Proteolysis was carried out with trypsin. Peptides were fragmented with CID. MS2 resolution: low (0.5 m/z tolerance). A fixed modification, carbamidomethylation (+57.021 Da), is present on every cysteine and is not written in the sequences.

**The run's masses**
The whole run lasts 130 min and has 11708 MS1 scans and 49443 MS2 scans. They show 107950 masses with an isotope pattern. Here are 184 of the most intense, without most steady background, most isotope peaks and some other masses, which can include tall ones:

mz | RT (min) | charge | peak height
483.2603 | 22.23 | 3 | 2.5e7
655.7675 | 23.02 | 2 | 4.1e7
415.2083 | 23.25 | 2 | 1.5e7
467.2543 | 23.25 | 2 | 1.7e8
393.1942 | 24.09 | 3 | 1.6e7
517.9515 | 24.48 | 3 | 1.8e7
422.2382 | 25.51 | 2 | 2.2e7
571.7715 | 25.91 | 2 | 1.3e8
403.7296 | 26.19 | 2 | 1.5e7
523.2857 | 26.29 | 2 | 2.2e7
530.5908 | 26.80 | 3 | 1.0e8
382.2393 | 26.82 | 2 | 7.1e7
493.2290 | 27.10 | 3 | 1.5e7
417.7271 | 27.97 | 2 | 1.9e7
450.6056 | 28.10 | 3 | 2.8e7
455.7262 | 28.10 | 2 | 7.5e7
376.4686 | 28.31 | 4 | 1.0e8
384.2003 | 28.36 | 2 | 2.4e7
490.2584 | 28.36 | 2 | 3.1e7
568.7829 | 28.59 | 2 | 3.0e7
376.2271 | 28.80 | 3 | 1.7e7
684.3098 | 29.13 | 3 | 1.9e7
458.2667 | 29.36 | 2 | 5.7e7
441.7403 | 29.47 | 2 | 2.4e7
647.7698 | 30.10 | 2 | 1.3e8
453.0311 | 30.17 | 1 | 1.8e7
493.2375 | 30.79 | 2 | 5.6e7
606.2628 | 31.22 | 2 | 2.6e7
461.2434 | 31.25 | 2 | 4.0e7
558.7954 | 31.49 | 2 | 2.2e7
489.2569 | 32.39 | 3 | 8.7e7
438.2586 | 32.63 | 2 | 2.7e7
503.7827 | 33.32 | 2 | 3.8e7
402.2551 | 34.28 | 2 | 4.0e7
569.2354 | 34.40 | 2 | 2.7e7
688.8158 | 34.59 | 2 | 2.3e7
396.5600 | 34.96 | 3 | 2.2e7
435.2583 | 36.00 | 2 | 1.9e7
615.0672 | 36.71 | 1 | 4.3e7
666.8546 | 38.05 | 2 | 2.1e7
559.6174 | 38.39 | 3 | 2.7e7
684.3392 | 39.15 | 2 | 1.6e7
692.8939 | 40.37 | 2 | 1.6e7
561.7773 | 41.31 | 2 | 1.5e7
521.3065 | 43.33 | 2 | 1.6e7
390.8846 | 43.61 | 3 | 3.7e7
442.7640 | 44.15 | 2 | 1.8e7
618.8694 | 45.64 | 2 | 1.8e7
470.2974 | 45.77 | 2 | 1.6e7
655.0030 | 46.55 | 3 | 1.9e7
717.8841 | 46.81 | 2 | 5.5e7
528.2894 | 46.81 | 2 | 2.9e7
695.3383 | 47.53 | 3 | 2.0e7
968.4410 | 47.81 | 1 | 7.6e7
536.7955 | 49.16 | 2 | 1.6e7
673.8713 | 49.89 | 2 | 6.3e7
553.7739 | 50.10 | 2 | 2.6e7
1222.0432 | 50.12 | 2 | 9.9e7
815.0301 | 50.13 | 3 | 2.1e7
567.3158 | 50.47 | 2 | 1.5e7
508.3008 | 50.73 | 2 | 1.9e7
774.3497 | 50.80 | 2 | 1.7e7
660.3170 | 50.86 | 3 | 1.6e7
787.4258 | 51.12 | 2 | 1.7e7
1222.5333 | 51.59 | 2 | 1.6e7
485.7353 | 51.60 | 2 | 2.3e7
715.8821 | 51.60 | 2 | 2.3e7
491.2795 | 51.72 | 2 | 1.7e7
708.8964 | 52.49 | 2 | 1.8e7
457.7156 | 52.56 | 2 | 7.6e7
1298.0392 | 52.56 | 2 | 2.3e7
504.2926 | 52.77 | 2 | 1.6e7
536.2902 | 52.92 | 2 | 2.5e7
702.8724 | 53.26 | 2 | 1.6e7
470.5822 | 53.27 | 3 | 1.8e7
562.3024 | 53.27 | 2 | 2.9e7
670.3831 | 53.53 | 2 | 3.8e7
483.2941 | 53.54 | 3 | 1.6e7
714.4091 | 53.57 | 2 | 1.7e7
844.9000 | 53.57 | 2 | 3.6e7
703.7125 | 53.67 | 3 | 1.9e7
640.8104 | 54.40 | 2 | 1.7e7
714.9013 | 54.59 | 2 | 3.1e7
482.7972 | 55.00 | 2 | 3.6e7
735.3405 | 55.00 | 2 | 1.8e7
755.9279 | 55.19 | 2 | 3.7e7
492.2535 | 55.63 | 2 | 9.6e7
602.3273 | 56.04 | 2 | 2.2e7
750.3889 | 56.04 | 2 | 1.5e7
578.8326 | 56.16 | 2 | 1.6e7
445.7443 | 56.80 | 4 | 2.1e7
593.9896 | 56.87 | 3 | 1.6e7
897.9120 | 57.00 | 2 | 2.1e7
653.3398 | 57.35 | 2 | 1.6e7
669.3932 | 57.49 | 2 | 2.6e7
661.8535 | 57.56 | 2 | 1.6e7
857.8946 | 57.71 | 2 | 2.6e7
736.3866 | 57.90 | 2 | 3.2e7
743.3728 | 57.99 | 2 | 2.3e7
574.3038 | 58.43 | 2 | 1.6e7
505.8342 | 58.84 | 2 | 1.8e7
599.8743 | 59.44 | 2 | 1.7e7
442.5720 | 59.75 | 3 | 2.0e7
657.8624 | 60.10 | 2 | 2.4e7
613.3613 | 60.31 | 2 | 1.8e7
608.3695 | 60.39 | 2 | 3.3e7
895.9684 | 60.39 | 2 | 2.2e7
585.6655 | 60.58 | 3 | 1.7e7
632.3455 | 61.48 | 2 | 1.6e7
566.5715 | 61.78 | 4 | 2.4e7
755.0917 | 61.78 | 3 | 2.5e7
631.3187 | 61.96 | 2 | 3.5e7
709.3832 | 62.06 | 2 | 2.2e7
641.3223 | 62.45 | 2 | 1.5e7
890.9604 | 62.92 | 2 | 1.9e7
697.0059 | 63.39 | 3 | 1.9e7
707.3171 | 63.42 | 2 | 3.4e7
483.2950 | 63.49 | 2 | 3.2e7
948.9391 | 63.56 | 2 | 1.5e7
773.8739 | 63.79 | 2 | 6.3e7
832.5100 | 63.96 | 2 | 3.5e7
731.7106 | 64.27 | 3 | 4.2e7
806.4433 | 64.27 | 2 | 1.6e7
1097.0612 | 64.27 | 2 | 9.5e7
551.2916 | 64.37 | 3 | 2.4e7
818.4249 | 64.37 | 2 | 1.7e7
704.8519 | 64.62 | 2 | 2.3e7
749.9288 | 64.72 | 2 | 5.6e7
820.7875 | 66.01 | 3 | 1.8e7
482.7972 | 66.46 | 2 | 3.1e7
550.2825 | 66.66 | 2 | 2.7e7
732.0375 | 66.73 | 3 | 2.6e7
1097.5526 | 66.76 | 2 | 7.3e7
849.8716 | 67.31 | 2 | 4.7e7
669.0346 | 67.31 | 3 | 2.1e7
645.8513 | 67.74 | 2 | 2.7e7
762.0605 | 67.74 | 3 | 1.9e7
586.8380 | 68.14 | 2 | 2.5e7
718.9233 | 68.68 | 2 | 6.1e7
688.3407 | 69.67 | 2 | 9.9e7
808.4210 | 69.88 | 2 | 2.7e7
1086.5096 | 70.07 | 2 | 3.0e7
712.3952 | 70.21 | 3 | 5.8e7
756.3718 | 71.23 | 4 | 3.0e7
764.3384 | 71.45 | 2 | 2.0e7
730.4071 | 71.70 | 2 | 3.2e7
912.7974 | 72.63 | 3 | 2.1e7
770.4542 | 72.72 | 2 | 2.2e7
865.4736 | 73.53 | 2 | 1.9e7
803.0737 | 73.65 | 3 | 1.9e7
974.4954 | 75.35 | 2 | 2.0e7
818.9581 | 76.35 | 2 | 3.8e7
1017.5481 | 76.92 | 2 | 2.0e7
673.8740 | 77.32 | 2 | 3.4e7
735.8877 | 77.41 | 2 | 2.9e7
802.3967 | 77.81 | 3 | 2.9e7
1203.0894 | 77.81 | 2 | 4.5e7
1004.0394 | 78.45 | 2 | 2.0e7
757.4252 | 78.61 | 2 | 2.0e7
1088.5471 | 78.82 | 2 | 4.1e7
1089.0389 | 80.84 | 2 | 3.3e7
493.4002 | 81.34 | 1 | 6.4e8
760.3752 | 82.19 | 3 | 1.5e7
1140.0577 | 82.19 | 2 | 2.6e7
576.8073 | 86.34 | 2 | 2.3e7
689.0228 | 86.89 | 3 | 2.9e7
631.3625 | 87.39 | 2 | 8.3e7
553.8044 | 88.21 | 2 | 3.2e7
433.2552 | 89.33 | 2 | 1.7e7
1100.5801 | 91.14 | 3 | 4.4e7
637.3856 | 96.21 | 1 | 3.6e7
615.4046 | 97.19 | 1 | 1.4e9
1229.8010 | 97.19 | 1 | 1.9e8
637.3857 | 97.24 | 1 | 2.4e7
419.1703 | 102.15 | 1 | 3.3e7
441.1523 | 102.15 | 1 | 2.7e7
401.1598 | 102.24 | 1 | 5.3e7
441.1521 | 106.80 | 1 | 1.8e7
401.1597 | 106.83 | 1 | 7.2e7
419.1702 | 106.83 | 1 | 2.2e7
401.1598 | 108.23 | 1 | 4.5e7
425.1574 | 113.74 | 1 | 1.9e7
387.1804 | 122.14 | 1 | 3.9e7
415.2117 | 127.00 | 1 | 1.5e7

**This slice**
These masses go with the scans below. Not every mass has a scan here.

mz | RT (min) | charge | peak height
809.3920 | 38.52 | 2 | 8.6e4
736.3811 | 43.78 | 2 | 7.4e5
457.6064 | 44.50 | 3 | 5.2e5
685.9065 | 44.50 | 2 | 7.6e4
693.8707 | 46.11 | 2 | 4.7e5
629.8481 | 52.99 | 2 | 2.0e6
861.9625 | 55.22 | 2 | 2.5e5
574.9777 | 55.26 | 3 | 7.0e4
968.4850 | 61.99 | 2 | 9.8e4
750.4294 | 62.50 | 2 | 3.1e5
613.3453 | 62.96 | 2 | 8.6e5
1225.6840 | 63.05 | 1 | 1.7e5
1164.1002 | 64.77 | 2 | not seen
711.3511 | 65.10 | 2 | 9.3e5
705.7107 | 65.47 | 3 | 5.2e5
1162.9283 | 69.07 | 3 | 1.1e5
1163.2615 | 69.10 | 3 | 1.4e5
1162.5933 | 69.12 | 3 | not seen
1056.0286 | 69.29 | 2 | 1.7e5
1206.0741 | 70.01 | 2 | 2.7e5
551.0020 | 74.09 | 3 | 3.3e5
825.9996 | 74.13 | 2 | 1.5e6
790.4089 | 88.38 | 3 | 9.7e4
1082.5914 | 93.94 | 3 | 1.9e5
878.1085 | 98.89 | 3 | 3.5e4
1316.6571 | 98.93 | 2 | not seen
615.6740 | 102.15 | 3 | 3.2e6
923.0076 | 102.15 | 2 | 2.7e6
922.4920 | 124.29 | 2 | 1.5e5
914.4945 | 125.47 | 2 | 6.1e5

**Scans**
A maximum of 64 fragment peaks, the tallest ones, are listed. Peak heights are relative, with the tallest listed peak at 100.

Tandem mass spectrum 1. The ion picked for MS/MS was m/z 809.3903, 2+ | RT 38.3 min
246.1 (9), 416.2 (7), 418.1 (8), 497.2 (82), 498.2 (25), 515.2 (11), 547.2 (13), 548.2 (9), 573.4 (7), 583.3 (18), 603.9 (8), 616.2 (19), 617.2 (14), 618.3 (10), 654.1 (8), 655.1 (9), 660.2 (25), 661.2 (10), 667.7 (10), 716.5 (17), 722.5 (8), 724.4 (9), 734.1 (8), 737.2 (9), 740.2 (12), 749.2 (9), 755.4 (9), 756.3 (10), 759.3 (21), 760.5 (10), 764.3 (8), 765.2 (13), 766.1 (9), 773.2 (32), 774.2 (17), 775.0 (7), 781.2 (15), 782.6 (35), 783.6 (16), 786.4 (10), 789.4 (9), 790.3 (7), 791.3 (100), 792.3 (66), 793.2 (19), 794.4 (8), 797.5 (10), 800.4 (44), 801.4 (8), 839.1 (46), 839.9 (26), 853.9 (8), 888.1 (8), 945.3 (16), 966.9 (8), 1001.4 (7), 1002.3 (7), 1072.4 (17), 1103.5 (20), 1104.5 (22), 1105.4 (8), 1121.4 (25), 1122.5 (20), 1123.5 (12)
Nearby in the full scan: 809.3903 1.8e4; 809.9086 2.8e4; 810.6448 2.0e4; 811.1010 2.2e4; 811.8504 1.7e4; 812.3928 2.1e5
Proposed sequence: SVNDVNTEVIEGDAR [firm, 98%]
Fragment assignments:
  246.1 y2
  418.1 y4
  547.2 y5
  660.2 y6
  759.3 y7
  888.1 y8
  1103.5 y10
  716.5 y13^2+
  416.2 b4
  515.2 b5
  497.2 b5-H2O
  800.4 prec-H2O^2+
  661.2 y6 iso1
  760.5 y7 iso1

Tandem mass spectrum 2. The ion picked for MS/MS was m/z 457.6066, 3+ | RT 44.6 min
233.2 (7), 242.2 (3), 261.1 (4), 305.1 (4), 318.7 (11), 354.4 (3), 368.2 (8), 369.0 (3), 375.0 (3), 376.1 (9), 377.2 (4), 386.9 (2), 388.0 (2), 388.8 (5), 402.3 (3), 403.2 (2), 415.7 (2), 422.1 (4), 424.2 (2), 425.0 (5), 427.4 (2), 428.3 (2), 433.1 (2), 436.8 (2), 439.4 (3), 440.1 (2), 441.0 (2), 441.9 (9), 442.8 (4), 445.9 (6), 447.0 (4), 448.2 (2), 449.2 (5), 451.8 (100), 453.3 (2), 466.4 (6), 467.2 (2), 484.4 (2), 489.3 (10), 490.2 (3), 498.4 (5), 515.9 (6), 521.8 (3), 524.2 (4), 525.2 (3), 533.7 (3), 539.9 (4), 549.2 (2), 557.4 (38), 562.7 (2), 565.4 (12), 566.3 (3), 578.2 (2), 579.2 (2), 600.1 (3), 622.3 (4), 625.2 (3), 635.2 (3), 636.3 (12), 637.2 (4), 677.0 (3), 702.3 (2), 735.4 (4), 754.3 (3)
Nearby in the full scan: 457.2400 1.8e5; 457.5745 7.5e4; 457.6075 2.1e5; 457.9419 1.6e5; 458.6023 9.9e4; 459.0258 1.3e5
Proposed sequence: LKPAPDIFIAASK [good, 95%]
Fragment assignments:
  305.1 y3
  376.1 y4
  636.3 y6
  318.7 y6^2+
  565.4 y11^2+
  242.2 b2
  622.3 b6
  735.4 b7
  368.2 b7^2+
  441.9 b8^2+
  489.3 y5 or b5-H2O
  451.8 prec-H2O^3+
  637.2 y6 iso1

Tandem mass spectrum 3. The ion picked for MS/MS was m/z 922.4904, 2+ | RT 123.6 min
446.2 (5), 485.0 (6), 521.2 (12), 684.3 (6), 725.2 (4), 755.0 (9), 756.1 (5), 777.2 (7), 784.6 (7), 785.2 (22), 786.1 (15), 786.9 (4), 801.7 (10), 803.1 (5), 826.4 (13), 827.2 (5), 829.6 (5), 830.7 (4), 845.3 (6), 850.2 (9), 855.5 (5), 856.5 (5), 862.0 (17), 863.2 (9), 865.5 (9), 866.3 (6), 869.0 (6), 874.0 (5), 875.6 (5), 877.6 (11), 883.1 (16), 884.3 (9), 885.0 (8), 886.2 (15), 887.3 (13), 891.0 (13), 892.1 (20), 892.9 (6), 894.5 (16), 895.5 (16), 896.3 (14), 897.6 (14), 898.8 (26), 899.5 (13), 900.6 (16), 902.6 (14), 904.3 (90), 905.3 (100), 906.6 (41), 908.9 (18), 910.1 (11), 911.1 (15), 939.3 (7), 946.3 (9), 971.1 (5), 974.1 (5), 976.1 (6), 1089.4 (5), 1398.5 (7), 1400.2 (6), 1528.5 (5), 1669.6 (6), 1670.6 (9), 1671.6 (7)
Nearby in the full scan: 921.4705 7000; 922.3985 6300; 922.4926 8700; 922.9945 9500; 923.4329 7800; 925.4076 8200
Proposed sequence: (pyro)-QAQFLLAAIQM(ox)IAEAAR [good, 90%]
Fragment assignments:
  446.2 y4
  905.3 y8
  1089.4 y10
  684.3 b6
  826.4 b8
  939.3 b9

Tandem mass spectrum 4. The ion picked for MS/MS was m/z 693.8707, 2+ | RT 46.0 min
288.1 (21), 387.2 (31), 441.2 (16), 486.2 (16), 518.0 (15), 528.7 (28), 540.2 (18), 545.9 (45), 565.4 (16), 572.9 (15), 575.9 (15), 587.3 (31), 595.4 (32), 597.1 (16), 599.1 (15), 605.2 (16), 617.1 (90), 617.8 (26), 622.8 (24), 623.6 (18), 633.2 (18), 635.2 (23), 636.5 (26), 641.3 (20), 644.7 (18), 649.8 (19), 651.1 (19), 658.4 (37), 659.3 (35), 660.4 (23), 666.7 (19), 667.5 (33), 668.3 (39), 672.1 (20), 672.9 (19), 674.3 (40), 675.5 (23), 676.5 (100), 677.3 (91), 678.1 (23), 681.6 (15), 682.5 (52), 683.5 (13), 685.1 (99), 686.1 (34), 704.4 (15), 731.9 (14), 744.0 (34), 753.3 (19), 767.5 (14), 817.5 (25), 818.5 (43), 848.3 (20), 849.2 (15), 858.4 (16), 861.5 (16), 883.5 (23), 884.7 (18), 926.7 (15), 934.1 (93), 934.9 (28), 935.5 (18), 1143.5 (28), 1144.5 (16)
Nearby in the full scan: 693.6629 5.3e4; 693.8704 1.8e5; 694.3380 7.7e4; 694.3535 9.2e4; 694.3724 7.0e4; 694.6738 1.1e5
Proposed sequence: NEGGGNSLATVVLR [firm, 99%]
Fragment assignments:
  288.1 y2
  387.2 y3
  486.2 y4
  587.3 y5
  658.4 y6
  858.4 y8
  1143.5 y12
  641.3 y6-NH3
  599.1 b7-NH3
  685.1 prec-H2O^2+
  1144.5 y12 iso1

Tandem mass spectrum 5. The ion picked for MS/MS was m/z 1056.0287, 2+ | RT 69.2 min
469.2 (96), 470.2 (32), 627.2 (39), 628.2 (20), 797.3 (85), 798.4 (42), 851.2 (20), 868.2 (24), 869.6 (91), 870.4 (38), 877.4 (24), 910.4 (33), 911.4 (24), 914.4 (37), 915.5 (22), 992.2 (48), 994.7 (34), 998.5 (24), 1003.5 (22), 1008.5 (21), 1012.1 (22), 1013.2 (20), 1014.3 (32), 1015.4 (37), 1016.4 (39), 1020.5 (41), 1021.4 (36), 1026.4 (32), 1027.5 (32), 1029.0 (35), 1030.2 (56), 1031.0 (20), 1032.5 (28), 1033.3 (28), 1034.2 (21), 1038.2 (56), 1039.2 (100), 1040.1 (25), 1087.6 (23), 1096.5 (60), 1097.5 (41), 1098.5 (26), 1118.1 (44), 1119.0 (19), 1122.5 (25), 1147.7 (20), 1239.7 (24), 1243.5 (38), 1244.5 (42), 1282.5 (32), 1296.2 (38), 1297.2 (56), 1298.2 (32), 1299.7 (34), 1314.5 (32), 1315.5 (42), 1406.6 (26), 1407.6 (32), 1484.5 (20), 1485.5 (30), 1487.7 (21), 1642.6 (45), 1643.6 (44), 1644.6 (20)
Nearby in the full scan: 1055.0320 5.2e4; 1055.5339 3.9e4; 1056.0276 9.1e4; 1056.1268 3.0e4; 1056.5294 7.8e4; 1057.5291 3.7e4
Proposed sequence: NYLDAQYFGEIGIGTPPQK [good, 90%]
Fragment assignments:
  469.2 y4
  627.2 y6
  797.3 y8
  910.4 y9
  1096.5 y11
  1243.5 y12
  1406.6 y13
  868.2 b7
  1015.4 b8
  1314.5 b11
  1484.5 b13
  1642.6 b15
  851.2 b7-NH3
  998.5 b8-NH3
  470.2 y4 iso1
  628.2 y6 iso1
  798.4 y8 iso1
  911.4 y9 iso1
  1097.5 y11 iso1
  1643.6 b15 iso1

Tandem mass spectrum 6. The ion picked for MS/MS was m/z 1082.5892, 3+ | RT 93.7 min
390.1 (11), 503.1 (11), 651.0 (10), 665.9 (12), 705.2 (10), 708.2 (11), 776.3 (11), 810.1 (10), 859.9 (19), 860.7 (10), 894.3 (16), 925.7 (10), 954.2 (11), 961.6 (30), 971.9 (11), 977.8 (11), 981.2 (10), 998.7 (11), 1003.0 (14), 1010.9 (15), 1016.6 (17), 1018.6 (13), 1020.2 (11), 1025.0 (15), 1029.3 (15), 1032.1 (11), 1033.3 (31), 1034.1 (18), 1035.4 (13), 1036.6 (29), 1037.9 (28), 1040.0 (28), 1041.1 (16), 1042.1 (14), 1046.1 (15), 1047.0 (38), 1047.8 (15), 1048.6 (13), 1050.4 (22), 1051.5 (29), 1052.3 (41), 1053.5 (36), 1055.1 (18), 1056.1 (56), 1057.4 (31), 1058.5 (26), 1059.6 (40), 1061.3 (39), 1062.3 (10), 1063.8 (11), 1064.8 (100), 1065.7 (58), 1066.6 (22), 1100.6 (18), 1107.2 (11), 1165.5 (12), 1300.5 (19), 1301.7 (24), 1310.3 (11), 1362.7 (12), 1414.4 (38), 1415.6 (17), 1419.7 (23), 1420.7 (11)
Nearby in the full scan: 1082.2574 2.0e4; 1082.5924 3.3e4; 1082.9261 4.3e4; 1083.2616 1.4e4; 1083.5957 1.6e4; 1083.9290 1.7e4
Proposed sequence: no reliable match

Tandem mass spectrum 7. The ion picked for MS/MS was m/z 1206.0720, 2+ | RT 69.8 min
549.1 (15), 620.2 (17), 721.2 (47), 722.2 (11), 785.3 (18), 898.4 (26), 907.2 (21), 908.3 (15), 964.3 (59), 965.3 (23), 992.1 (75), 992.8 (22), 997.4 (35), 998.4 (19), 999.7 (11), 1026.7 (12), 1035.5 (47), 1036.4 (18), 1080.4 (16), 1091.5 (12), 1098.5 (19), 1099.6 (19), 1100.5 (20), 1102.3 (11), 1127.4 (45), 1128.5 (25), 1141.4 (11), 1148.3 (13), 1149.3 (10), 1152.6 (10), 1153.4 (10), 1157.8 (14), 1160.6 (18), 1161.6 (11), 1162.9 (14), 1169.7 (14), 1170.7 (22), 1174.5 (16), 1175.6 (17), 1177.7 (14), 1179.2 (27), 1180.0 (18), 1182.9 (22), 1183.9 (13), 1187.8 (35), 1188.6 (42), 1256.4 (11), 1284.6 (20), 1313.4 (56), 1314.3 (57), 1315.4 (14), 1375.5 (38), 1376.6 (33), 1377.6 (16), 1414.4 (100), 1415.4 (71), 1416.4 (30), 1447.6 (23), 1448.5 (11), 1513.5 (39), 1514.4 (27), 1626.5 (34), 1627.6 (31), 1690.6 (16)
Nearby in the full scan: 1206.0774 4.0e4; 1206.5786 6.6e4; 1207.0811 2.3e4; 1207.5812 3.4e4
Proposed sequence: IVESPCVLVTGEYGWTANMER [firm, 99%]
Fragment assignments:
  549.1 y4
  620.2 y5
  721.2 y6
  907.2 y7
  964.3 y8
  1127.4 y9
  1256.4 y10
  1313.4 y11
  1414.4 y12
  1513.5 y13
  1626.5 y14
  992.1 y17^2+
  1035.5 y18^2+
  785.3 b7
  898.4 b8
  997.4 b9
  1098.5 b10
  1284.6 b12
  1447.6 b13
  1690.6 b15
  1080.4 b10-H2O
  722.2 y6 iso1
  908.3 y7 iso1
  965.3 y8 iso1
  998.4 b9 iso1
  1128.5 y9 iso1
  1314.3 y11 iso1
  1415.4 y12 iso1
  1448.5 b13 iso1
  1514.4 y13 iso1
  1627.6 y14 iso1

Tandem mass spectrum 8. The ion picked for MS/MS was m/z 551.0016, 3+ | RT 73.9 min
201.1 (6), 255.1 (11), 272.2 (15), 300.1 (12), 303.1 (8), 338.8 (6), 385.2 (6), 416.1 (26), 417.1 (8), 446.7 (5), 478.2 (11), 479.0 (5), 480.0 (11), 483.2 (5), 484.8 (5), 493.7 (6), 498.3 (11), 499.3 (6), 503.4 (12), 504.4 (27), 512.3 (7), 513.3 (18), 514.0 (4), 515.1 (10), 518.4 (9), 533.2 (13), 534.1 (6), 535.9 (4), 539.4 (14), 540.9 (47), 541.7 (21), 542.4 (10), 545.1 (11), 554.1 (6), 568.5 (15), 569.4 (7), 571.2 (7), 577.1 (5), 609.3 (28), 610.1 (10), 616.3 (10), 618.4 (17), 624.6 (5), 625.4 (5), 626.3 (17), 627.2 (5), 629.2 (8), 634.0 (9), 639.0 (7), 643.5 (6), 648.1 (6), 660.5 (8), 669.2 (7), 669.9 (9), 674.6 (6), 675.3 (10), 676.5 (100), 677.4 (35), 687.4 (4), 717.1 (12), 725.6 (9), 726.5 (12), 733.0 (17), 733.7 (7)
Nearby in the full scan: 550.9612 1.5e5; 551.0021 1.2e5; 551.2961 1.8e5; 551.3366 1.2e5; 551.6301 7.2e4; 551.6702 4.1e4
Proposed sequence: SLLALQGPLAATVLQR [firm, 99%]
Fragment assignments:
  303.1 y2
  416.1 y3
  515.1 y4
  616.3 y5
  687.4 y6
  484.8 y9^2+
  513.3 y10^2+
  634.0 y12^2+
  201.1 b2
  385.2 b4
  498.3 b5
  626.3 b6
  518.4 b11^2+
  618.4 b13^2+
  609.3 b6-NH3 or b13-H2O^2+
  545.1 prec-H2O^3+
  417.1 y3 iso1
  627.2 b6 iso1

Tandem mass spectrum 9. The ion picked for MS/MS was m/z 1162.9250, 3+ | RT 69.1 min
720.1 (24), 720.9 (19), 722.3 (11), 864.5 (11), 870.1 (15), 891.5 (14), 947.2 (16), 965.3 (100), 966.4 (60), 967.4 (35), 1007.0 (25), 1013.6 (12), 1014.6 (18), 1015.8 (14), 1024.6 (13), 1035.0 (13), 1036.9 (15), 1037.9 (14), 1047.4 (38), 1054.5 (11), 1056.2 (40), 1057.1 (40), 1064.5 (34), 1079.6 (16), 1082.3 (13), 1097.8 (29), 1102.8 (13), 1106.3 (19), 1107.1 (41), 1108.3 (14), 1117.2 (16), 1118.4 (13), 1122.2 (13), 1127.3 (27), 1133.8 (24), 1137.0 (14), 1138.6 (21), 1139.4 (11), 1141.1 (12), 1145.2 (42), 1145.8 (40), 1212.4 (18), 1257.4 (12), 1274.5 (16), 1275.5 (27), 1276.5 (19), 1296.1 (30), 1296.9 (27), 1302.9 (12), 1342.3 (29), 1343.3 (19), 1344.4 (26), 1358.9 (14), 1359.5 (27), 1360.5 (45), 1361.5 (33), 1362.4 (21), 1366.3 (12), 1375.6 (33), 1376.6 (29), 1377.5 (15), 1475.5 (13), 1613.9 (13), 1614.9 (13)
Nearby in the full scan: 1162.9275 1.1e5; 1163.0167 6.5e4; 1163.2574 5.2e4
Proposed sequence: unidentified

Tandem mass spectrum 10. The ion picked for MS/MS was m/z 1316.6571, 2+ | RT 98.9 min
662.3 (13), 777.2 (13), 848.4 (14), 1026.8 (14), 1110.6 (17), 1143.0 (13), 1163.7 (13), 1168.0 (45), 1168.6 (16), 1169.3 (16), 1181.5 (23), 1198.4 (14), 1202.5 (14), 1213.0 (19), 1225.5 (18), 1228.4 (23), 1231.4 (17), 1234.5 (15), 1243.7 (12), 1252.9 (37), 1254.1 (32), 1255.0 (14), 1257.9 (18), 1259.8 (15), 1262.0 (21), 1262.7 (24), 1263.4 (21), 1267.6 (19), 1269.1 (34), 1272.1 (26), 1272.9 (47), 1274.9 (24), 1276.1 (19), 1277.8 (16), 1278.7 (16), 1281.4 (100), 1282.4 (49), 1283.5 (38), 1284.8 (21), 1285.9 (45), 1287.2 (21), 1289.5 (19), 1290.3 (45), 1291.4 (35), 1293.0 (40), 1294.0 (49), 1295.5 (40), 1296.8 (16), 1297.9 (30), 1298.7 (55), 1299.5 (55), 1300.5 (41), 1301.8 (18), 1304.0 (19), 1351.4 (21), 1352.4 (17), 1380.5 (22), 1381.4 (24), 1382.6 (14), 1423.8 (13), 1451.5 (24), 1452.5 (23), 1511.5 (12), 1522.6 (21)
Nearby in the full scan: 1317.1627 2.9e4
Proposed sequence: ALLPESAEGELAAVCSWADLFQVR [good, 90%]
Fragment assignments:
  662.3 y5
  777.2 y6
  848.4 y7
  1281.4 y10
  1380.5 y11
  1451.5 y12
  1522.6 y13
  1168.0 y21^2+
  1110.6 b11
  1181.5 b12
  1351.4 b14
  1511.5 b15
  1234.5 b13-H2O
  1282.4 y10 iso1
  1352.4 b14 iso1
  1452.5 y12 iso1

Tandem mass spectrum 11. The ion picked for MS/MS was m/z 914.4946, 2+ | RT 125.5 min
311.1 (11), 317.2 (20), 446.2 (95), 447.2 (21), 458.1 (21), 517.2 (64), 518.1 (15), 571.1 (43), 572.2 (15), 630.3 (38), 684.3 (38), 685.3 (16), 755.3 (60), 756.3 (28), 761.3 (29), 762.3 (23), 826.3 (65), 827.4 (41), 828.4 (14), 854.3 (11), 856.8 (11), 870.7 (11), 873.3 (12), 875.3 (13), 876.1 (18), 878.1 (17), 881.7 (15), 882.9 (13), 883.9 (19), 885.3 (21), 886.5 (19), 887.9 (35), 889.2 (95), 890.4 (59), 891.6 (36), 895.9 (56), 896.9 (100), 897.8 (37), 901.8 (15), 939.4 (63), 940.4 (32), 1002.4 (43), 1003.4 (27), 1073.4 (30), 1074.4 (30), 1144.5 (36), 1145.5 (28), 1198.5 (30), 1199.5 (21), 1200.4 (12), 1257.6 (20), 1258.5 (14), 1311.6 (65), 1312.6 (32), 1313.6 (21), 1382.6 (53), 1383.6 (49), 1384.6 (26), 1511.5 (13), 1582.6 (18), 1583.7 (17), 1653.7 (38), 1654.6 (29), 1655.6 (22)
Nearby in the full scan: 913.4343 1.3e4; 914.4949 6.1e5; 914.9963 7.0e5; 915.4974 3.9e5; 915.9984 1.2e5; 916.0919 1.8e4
Against scan 3, the neutral mass is about 15.99 Da lighter. The peaks in common include that scan's b6, b8, b9 and y4. Moved by the same mass: scan 3's y8 to 889.2, y10 to 1073.4.
Proposed sequence: (pyro)-QAQFLLAAIQMIAEAAR [firm, 99%]
Fragment assignments:
  317.2 y3
  446.2 y4
  517.2 y5
  630.3 y6
  761.3 y7
  889.2 y8
  1002.4 y9
  1073.4 y10
  1144.5 y11
  1257.6 y12
  311.1 b3
  458.1 b4
  571.1 b5
  684.3 b6
  755.3 b7
  826.3 b8
  939.4 b9
  1198.5 b11
  1311.6 b12
  1382.6 b13
  1582.6 b15
  1653.7 b16
  447.2 y4 iso1
  518.1 y5 iso1
  572.2 b5 iso1
  685.3 b6 iso1
  756.3 b7 iso1
  827.4 b8 iso1
  940.4 b9 iso1
  1003.4 y9 iso1
  1145.5 y11 iso1
  1199.5 b11 iso1
  1258.5 y12 iso1
  1312.6 b12 iso1
  1383.6 b13 iso1
  1583.7 b15 iso1
  1654.6 b16 iso1

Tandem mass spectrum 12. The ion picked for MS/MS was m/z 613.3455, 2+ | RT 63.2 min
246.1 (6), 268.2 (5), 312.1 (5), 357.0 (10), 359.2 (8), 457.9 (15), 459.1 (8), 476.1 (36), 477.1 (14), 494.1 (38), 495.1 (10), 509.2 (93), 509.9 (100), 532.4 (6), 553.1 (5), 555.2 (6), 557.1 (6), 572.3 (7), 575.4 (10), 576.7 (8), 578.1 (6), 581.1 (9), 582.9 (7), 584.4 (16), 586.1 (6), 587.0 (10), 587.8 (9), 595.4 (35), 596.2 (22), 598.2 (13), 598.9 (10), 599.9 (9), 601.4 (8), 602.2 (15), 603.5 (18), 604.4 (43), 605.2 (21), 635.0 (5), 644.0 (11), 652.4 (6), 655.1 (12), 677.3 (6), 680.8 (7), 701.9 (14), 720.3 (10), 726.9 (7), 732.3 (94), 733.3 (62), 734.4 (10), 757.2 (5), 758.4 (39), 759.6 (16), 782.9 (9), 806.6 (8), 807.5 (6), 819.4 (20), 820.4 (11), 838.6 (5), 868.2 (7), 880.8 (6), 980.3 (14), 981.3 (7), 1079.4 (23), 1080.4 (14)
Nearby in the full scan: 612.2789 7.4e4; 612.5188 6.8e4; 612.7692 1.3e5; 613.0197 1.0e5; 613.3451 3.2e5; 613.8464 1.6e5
Proposed sequence: (pyro)-QPPTSPYLLVK [good, 85%]
Fragment assignments:
  246.1 y2
  359.2 y3
  732.3 y6
  819.4 y7
  509.2 y9^2+
  494.1 b5
  980.3 b9
  1079.4 b10
  476.1 b5-H2O
  604.4 prec-H2O^2+
  495.1 b5 iso1
  820.4 y7 iso1
  981.3 b9 iso1
  1080.4 b10 iso1

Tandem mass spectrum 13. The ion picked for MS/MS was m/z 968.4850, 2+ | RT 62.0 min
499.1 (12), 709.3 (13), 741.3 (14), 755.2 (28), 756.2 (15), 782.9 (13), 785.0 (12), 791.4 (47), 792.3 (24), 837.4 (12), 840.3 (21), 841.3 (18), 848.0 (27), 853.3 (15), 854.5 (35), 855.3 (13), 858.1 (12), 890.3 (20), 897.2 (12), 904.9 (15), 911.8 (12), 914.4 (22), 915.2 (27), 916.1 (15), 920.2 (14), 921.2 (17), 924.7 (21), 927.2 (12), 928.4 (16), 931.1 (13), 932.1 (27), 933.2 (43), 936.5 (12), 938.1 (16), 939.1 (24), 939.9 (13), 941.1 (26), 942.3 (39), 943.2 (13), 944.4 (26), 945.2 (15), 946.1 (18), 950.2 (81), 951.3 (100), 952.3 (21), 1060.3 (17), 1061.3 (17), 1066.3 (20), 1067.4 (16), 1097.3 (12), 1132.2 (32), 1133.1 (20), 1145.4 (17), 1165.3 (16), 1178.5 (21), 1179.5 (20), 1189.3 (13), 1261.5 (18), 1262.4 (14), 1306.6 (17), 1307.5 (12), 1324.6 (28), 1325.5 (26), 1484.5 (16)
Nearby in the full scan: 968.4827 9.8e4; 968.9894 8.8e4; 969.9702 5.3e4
Proposed sequence: NMGIDVQCQVPLYVATK [good, 90%]
Fragment assignments:
  791.4 y7
  1178.5 y10
  1306.6 y11
  911.8 y16^2+
  1145.4 b10
  741.3 b7-NH3
  792.3 y7 iso1
  1307.5 y11 iso1

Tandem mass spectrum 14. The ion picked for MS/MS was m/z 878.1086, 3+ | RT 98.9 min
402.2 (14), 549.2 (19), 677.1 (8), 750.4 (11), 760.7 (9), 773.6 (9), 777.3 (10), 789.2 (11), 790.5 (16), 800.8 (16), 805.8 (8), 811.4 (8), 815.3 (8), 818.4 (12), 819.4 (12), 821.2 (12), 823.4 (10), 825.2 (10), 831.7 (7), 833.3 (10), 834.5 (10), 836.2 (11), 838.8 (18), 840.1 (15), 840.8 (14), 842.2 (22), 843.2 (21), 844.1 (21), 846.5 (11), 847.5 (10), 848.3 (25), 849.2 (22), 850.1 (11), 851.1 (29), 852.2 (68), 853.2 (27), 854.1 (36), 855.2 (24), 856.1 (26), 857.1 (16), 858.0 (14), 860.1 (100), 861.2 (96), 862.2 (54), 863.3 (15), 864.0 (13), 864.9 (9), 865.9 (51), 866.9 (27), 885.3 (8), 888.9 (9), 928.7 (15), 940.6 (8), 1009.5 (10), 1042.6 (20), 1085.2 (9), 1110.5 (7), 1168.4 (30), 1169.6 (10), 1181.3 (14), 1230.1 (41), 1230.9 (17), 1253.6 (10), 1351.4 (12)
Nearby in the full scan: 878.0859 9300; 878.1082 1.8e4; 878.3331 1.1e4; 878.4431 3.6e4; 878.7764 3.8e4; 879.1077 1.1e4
The same neutral mass as scan 10, at another charge and at about the same time. The peaks in common include scan 10's b11, y6, y7 and y21^2+.
Proposed sequence: ALLPESAEGELAAVCSWADLFQVR [good, 90%]
Fragment assignments:
  402.2 y3
  549.2 y4
  777.3 y6
  848.3 y7
  818.4 y14^2+
  1168.4 y21^2+
  811.4 b8
  1110.5 b11
  928.7 b18^2+
  1042.6 b20^2+
  1230.1 b23^2+

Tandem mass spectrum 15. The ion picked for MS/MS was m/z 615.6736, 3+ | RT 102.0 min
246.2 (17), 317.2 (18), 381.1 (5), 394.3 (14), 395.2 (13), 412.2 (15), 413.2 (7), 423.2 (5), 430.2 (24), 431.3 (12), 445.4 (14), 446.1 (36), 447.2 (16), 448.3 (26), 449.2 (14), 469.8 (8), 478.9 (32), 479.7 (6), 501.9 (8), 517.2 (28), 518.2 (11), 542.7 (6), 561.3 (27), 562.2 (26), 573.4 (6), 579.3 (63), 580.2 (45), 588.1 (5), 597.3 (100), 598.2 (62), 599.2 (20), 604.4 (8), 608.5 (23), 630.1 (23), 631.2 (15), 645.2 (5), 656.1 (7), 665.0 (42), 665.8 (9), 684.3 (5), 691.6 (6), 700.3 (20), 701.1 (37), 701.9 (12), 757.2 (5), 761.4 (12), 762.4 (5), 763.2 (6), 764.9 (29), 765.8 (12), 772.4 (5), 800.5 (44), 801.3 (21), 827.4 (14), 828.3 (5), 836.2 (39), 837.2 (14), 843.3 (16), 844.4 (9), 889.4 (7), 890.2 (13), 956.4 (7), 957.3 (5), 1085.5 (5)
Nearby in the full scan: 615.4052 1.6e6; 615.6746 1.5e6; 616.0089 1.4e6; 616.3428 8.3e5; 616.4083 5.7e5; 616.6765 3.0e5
Against scan 11, the neutral mass is about 17.02 Da heavier. The peaks in common include scan 11's y3, y4, y5, y6, y7 and y8. Shifted by that mass: that scan's b5 to 588.1, b7 to 772.4, b8 to 843.3, b9 to 956.4.
Proposed sequence: QAQFLLAAIQMIAEAAR [firm, 99%]
Fragment assignments:
  246.2 y2
  317.2 y3
  446.1 y4
  517.2 y5
  630.1 y6
  761.4 y7
  381.1 y7^2+
  889.4 y8
  445.4 y8^2+
  501.9 y9^2+
  588.1 b5
  772.4 b7
  843.3 b8
  956.4 b9
  478.9 b9^2+
  542.7 b10^2+
  608.5 b11^2+
  665.0 b12^2+
  700.3 b13^2+
  764.9 b14^2+
  800.5 b15^2+
  836.2 b16^2+
  684.3 b6-NH3
  469.8 b9-H2O^2+
  518.2 y5 iso1
  762.4 y7 iso1
  844.4 b8 iso1
  957.3 b9 iso1

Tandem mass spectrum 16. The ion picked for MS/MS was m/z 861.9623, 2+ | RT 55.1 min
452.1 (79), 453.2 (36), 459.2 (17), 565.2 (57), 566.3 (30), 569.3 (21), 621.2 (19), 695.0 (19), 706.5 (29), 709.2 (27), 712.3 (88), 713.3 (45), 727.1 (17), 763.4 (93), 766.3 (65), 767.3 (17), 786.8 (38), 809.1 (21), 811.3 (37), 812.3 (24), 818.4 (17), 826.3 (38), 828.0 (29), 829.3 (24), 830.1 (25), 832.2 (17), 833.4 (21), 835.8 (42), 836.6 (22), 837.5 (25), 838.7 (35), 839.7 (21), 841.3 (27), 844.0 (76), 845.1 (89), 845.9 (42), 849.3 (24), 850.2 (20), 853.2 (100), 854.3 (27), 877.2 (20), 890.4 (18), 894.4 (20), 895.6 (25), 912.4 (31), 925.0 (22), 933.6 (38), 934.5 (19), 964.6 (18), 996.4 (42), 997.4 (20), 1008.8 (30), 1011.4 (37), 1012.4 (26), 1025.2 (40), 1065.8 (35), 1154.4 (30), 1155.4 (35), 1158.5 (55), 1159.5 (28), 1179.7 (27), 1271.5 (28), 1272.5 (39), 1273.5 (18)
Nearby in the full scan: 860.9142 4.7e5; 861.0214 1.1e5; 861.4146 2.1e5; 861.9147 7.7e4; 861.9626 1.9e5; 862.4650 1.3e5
Proposed sequence: VVLQEGTGQVFINYR [firm, 99%]
Fragment assignments:
  452.1 y3
  565.2 y4
  712.3 y5
  811.3 y6
  996.4 y8
  1154.4 y10
  706.5 y12^2+
  569.3 b5
  912.4 b9
  1011.4 b10
  1158.5 b11
  1271.5 b12
  709.2 b7-H2O
  766.3 b8-H2O
  894.4 b9-H2O
  853.2 prec-H2O^2+
  713.3 y5 iso1
  997.4 y8 iso1
  1012.4 b10 iso1
  1159.5 b11 iso1

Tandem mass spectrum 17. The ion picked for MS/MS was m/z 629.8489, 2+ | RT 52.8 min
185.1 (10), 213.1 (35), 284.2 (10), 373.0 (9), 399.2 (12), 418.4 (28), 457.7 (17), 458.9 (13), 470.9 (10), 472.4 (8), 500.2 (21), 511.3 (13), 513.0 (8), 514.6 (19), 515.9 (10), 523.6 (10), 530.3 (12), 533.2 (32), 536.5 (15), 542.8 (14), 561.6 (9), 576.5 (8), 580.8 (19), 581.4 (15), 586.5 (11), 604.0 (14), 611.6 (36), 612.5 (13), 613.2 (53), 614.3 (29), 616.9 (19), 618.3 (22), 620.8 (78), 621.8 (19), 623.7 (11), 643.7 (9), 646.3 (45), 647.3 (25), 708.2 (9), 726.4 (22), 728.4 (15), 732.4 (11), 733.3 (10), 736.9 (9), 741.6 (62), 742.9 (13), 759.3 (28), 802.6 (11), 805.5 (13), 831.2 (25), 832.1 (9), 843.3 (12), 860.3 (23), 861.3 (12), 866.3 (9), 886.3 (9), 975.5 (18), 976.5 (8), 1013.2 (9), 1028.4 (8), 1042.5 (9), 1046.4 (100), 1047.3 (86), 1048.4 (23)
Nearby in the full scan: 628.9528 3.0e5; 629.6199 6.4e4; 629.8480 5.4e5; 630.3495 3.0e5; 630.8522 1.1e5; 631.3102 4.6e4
Proposed sequence: LVADTLLDEAAK [firm, 99%]
Fragment assignments:
  418.4 y4
  533.2 y5
  646.3 y6
  759.3 y7
  860.3 y8
  975.5 y9
  1046.4 y10
  213.1 b2
  284.2 b3
  399.2 b4
  500.2 b5
  613.2 b6
  726.4 b7
  843.3 y8-NH3
  185.1 a2
  620.8 prec-H2O^2+
  614.3 b6 iso1
  647.3 y6 iso1
  861.3 y8 iso1
  976.5 y9 iso1

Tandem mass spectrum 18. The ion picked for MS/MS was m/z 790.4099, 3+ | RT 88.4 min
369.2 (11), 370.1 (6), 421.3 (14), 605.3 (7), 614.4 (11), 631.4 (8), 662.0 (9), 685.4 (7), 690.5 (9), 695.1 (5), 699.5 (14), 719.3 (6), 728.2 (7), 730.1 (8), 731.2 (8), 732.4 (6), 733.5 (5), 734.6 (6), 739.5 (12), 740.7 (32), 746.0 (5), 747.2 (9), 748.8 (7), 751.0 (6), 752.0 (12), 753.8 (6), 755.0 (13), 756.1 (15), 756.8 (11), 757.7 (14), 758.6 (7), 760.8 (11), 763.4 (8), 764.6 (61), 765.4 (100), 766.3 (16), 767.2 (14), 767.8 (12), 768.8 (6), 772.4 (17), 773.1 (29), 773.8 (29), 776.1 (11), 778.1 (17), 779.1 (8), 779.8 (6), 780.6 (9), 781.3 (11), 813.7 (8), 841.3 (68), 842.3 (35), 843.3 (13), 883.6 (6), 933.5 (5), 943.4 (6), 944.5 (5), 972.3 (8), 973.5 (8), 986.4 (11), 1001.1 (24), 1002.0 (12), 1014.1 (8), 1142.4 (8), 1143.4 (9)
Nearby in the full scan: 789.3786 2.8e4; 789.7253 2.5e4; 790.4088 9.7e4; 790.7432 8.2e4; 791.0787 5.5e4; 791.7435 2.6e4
Proposed sequence: KESPGGPWQFIGLMPLFDPPR [good, 90%]
Fragment assignments:
  369.2 y3
  631.4 y5
  841.3 y7
  421.3 y7^2+
  972.3 y8
  699.5 b13^2+
  764.6 b14^2+
  813.7 b15^2+
  943.4 b17^2+
  1001.1 b18^2+
  605.3 b11-H2O^2+
  690.5 b13-H2O^2+
  756.1 b14-H2O^2+
  614.4 b11^2+ or y5-NH3
  842.3 y7 iso1

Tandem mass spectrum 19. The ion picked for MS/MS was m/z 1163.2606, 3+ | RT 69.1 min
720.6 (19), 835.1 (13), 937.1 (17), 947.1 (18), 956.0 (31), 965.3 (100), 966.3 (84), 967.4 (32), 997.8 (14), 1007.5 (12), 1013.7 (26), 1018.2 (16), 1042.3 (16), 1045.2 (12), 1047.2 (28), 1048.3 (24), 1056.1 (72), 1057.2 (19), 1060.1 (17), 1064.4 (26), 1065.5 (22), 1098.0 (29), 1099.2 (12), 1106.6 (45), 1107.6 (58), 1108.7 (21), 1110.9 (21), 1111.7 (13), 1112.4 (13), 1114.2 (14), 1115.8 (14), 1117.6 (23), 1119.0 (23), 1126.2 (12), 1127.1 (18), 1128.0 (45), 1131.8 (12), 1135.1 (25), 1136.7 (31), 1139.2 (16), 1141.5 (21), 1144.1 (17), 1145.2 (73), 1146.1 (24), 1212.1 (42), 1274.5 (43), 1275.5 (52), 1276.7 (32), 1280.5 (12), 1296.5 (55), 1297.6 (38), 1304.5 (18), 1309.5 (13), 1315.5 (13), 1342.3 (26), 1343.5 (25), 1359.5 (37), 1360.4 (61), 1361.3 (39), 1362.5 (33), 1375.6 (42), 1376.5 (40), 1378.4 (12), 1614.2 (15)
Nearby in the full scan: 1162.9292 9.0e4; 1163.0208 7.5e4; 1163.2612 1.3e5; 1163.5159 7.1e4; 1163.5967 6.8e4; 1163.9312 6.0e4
Proposed sequence: RQPEGPKPGFMVDGATIETVTPIPYDVTNDLK as its M+2 isotope [fair, 80%]; or RQPEGPKPGFMVDGATIETVTPIPYDVTN(deam)DLK as its M+1 isotope [speculative, 10%]
Deamidation and a 13C precursor both add about 1 Da.
Fragment assignments for the leading candidate:
  1064.4 y9
  1274.5 y11
  1375.6 y12
  720.6 b13^2+
  835.1 b16^2+
  956.0 b18^2+
  1056.1 b20^2+
  1106.6 b21^2+
  1212.1 b23^2+
  1614.2 b30^2+
  1065.5 y9 iso1
  1376.5 y12 iso1

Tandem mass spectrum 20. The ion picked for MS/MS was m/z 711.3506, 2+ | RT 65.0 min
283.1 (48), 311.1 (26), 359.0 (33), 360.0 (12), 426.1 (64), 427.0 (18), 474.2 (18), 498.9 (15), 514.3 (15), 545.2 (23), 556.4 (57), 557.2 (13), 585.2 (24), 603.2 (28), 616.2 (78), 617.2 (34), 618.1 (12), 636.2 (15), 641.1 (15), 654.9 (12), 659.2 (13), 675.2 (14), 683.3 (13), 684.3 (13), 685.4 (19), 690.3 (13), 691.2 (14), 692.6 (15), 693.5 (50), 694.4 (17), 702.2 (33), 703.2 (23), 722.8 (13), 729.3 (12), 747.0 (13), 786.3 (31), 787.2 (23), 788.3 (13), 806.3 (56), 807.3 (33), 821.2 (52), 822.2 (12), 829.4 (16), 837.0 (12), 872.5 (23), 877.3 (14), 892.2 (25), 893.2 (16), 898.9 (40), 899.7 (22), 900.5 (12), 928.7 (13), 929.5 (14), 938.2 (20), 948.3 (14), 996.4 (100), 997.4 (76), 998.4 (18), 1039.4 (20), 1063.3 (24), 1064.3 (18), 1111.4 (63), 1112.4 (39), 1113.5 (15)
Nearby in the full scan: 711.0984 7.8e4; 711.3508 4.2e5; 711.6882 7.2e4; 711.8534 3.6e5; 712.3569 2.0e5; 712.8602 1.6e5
Proposed sequence: YFDPLGLAADPDK [firm, 99%]
Fragment assignments:
  359.0 y3
  474.2 y4
  545.2 y5
  616.2 y6
  729.3 y7
  786.3 y8
  996.4 y10
  498.9 y10^2+
  1111.4 y11
  556.4 y11^2+
  311.1 b2
  426.1 b3
  636.2 b5
  806.3 b7
  877.3 b8
  948.3 b9
  1063.3 b10
  675.2 b6-H2O
  283.1 a2
  702.2 prec-H2O^2+
  427.0 b3 iso1
  617.2 y6 iso1
  807.3 b7 iso1
  997.4 y10 iso1
  1064.3 b10 iso1
  1112.4 y11 iso1

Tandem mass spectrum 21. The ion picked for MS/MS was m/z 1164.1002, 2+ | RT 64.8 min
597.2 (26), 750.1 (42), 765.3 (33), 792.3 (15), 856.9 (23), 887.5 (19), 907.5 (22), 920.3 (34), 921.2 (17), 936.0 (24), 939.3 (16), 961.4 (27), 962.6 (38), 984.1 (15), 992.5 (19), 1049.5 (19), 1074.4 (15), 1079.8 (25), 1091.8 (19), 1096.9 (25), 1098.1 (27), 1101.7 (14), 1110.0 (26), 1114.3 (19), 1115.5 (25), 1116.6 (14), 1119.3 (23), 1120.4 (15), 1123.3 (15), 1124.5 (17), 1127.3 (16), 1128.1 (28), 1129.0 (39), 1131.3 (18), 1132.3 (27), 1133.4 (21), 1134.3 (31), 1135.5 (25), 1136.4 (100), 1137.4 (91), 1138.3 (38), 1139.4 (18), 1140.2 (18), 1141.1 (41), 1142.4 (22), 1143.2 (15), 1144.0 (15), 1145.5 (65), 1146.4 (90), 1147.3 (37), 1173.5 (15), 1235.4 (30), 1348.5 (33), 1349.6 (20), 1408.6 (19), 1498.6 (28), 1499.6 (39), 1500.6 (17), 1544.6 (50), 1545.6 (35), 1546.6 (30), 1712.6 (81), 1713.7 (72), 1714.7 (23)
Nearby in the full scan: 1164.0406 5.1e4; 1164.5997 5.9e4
Proposed sequence: ITELGTPAPVLVSEGANTMDVGR [firm, 99%]
Fragment assignments:
  792.3 y7
  920.3 y9
  1049.5 y10
  1136.4 y11
  1235.4 y12
  1348.5 y13
  1544.6 y15
  1712.6 y17
  856.9 y17^2+
  907.5 y18^2+
  936.0 y19^2+
  992.5 y20^2+
  597.2 b6-H2O
  765.3 b8-H2O
  961.4 b10-H2O
  1074.4 b11-H2O
  921.2 y9 iso1
  1137.4 y11 iso1
  1349.6 y13 iso1
  1545.6 y15 iso1
  1713.7 y17 iso1

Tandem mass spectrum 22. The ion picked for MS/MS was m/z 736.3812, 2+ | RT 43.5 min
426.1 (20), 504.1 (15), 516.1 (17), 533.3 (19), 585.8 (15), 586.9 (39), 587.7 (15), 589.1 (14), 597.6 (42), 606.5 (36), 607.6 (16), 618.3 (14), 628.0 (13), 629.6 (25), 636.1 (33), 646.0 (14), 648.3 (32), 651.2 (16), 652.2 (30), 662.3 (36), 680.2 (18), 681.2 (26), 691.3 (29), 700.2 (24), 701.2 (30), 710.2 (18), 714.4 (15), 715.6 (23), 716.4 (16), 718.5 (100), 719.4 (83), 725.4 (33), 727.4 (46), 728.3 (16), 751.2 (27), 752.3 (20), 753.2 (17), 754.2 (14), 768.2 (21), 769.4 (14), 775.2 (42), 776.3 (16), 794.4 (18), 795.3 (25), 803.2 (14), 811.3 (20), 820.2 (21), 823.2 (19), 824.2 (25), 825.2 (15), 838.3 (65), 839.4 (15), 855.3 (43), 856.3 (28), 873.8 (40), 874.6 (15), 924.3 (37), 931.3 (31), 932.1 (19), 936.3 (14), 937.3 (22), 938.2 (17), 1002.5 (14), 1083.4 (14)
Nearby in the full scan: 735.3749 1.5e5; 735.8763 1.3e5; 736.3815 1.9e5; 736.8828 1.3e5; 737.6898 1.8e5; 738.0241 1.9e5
Proposed sequence: LFQDISNLDHAAK [fair, 80%]
Fragment assignments:
  426.1 y4
  768.2 y7
  855.3 y8
  1083.4 y10
  606.5 y11^2+
  504.1 b4
  931.3 b8
  727.4 prec-H2O^2+
  769.4 y7 iso1
  856.3 y8 iso1

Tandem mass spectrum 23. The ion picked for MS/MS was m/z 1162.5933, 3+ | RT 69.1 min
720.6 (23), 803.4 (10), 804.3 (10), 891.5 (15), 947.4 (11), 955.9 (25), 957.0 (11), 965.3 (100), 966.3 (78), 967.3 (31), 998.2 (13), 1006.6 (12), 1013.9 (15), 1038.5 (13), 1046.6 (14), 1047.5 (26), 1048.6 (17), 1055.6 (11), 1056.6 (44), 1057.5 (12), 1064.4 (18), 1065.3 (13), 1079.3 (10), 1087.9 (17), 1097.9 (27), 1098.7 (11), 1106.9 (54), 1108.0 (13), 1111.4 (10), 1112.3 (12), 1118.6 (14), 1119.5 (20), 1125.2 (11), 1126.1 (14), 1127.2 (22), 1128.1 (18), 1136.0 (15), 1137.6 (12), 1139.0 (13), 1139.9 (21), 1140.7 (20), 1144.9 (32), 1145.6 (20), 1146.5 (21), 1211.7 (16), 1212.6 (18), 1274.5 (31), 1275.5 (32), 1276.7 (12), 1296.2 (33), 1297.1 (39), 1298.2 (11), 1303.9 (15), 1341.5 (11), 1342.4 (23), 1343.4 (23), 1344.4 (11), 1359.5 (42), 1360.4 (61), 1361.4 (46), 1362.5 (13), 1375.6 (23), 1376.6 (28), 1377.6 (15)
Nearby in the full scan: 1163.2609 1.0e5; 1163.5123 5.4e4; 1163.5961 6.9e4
Proposed sequence: RQPEGPKPGFMVDGATIETVTPIPYDVTNDLK [good, 90%]
Fragment assignments:
  1064.4 y9
  1274.5 y11
  1375.6 y12
  947.4 b9
  891.5 b17^2+
  955.9 b18^2+
  1006.6 b19^2+
  1106.9 b21^2+
  1211.7 b23^2+
  1341.5 b25^2+
  1065.3 y9 iso1

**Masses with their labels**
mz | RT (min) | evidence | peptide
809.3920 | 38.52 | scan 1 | SVNDVNTEVIEGDAR
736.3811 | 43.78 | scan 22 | LFQDISNLDHAAK (uncertain)
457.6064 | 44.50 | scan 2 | LKPAPDIFIAASK
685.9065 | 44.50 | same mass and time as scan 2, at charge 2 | LKPAPDIFIAASK
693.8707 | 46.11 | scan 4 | NEGGGNSLATVVLR
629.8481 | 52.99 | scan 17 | LVADTLLDEAAK
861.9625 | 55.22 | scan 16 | VVLQEGTGQVFINYR
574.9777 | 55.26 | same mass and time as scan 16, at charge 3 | VVLQEGTGQVFINYR
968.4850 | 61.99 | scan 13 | NMGIDVQCQVPLYVATK
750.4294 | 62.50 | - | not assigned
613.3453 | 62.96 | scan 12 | (pyro)-QPPTSPYLLVK
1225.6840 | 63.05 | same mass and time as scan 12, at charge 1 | (pyro)-QPPTSPYLLVK
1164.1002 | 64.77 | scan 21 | ITELGTPAPVLVSEGANTMDVGR
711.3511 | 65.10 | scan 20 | YFDPLGLAADPDK
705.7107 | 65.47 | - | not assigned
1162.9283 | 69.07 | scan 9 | not assigned
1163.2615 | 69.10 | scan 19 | RQPEGPKPGFMVDGATIETVTPIPYDVTNDLK as its M+2 isotope (uncertain)
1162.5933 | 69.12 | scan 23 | RQPEGPKPGFMVDGATIETVTPIPYDVTNDLK
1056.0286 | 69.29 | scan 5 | NYLDAQYFGEIGIGTPPQK
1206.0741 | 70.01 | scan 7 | IVESPCVLVTGEYGWTANMER
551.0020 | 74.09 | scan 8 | SLLALQGPLAATVLQR
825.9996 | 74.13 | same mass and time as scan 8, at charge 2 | SLLALQGPLAATVLQR
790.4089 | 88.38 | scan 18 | KESPGGPWQFIGLMPLFDPPR
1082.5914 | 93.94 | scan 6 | not assigned
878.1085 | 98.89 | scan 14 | ALLPESAEGELAAVCSWADLFQVR
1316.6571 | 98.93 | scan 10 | ALLPESAEGELAAVCSWADLFQVR
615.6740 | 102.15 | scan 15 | QAQFLLAAIQMIAEAAR
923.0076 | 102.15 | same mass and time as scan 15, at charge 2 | QAQFLLAAIQMIAEAAR
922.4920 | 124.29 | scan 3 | (pyro)-QAQFLLAAIQM(ox)IAEAAR
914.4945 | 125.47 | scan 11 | (pyro)-QAQFLLAAIQMIAEAAR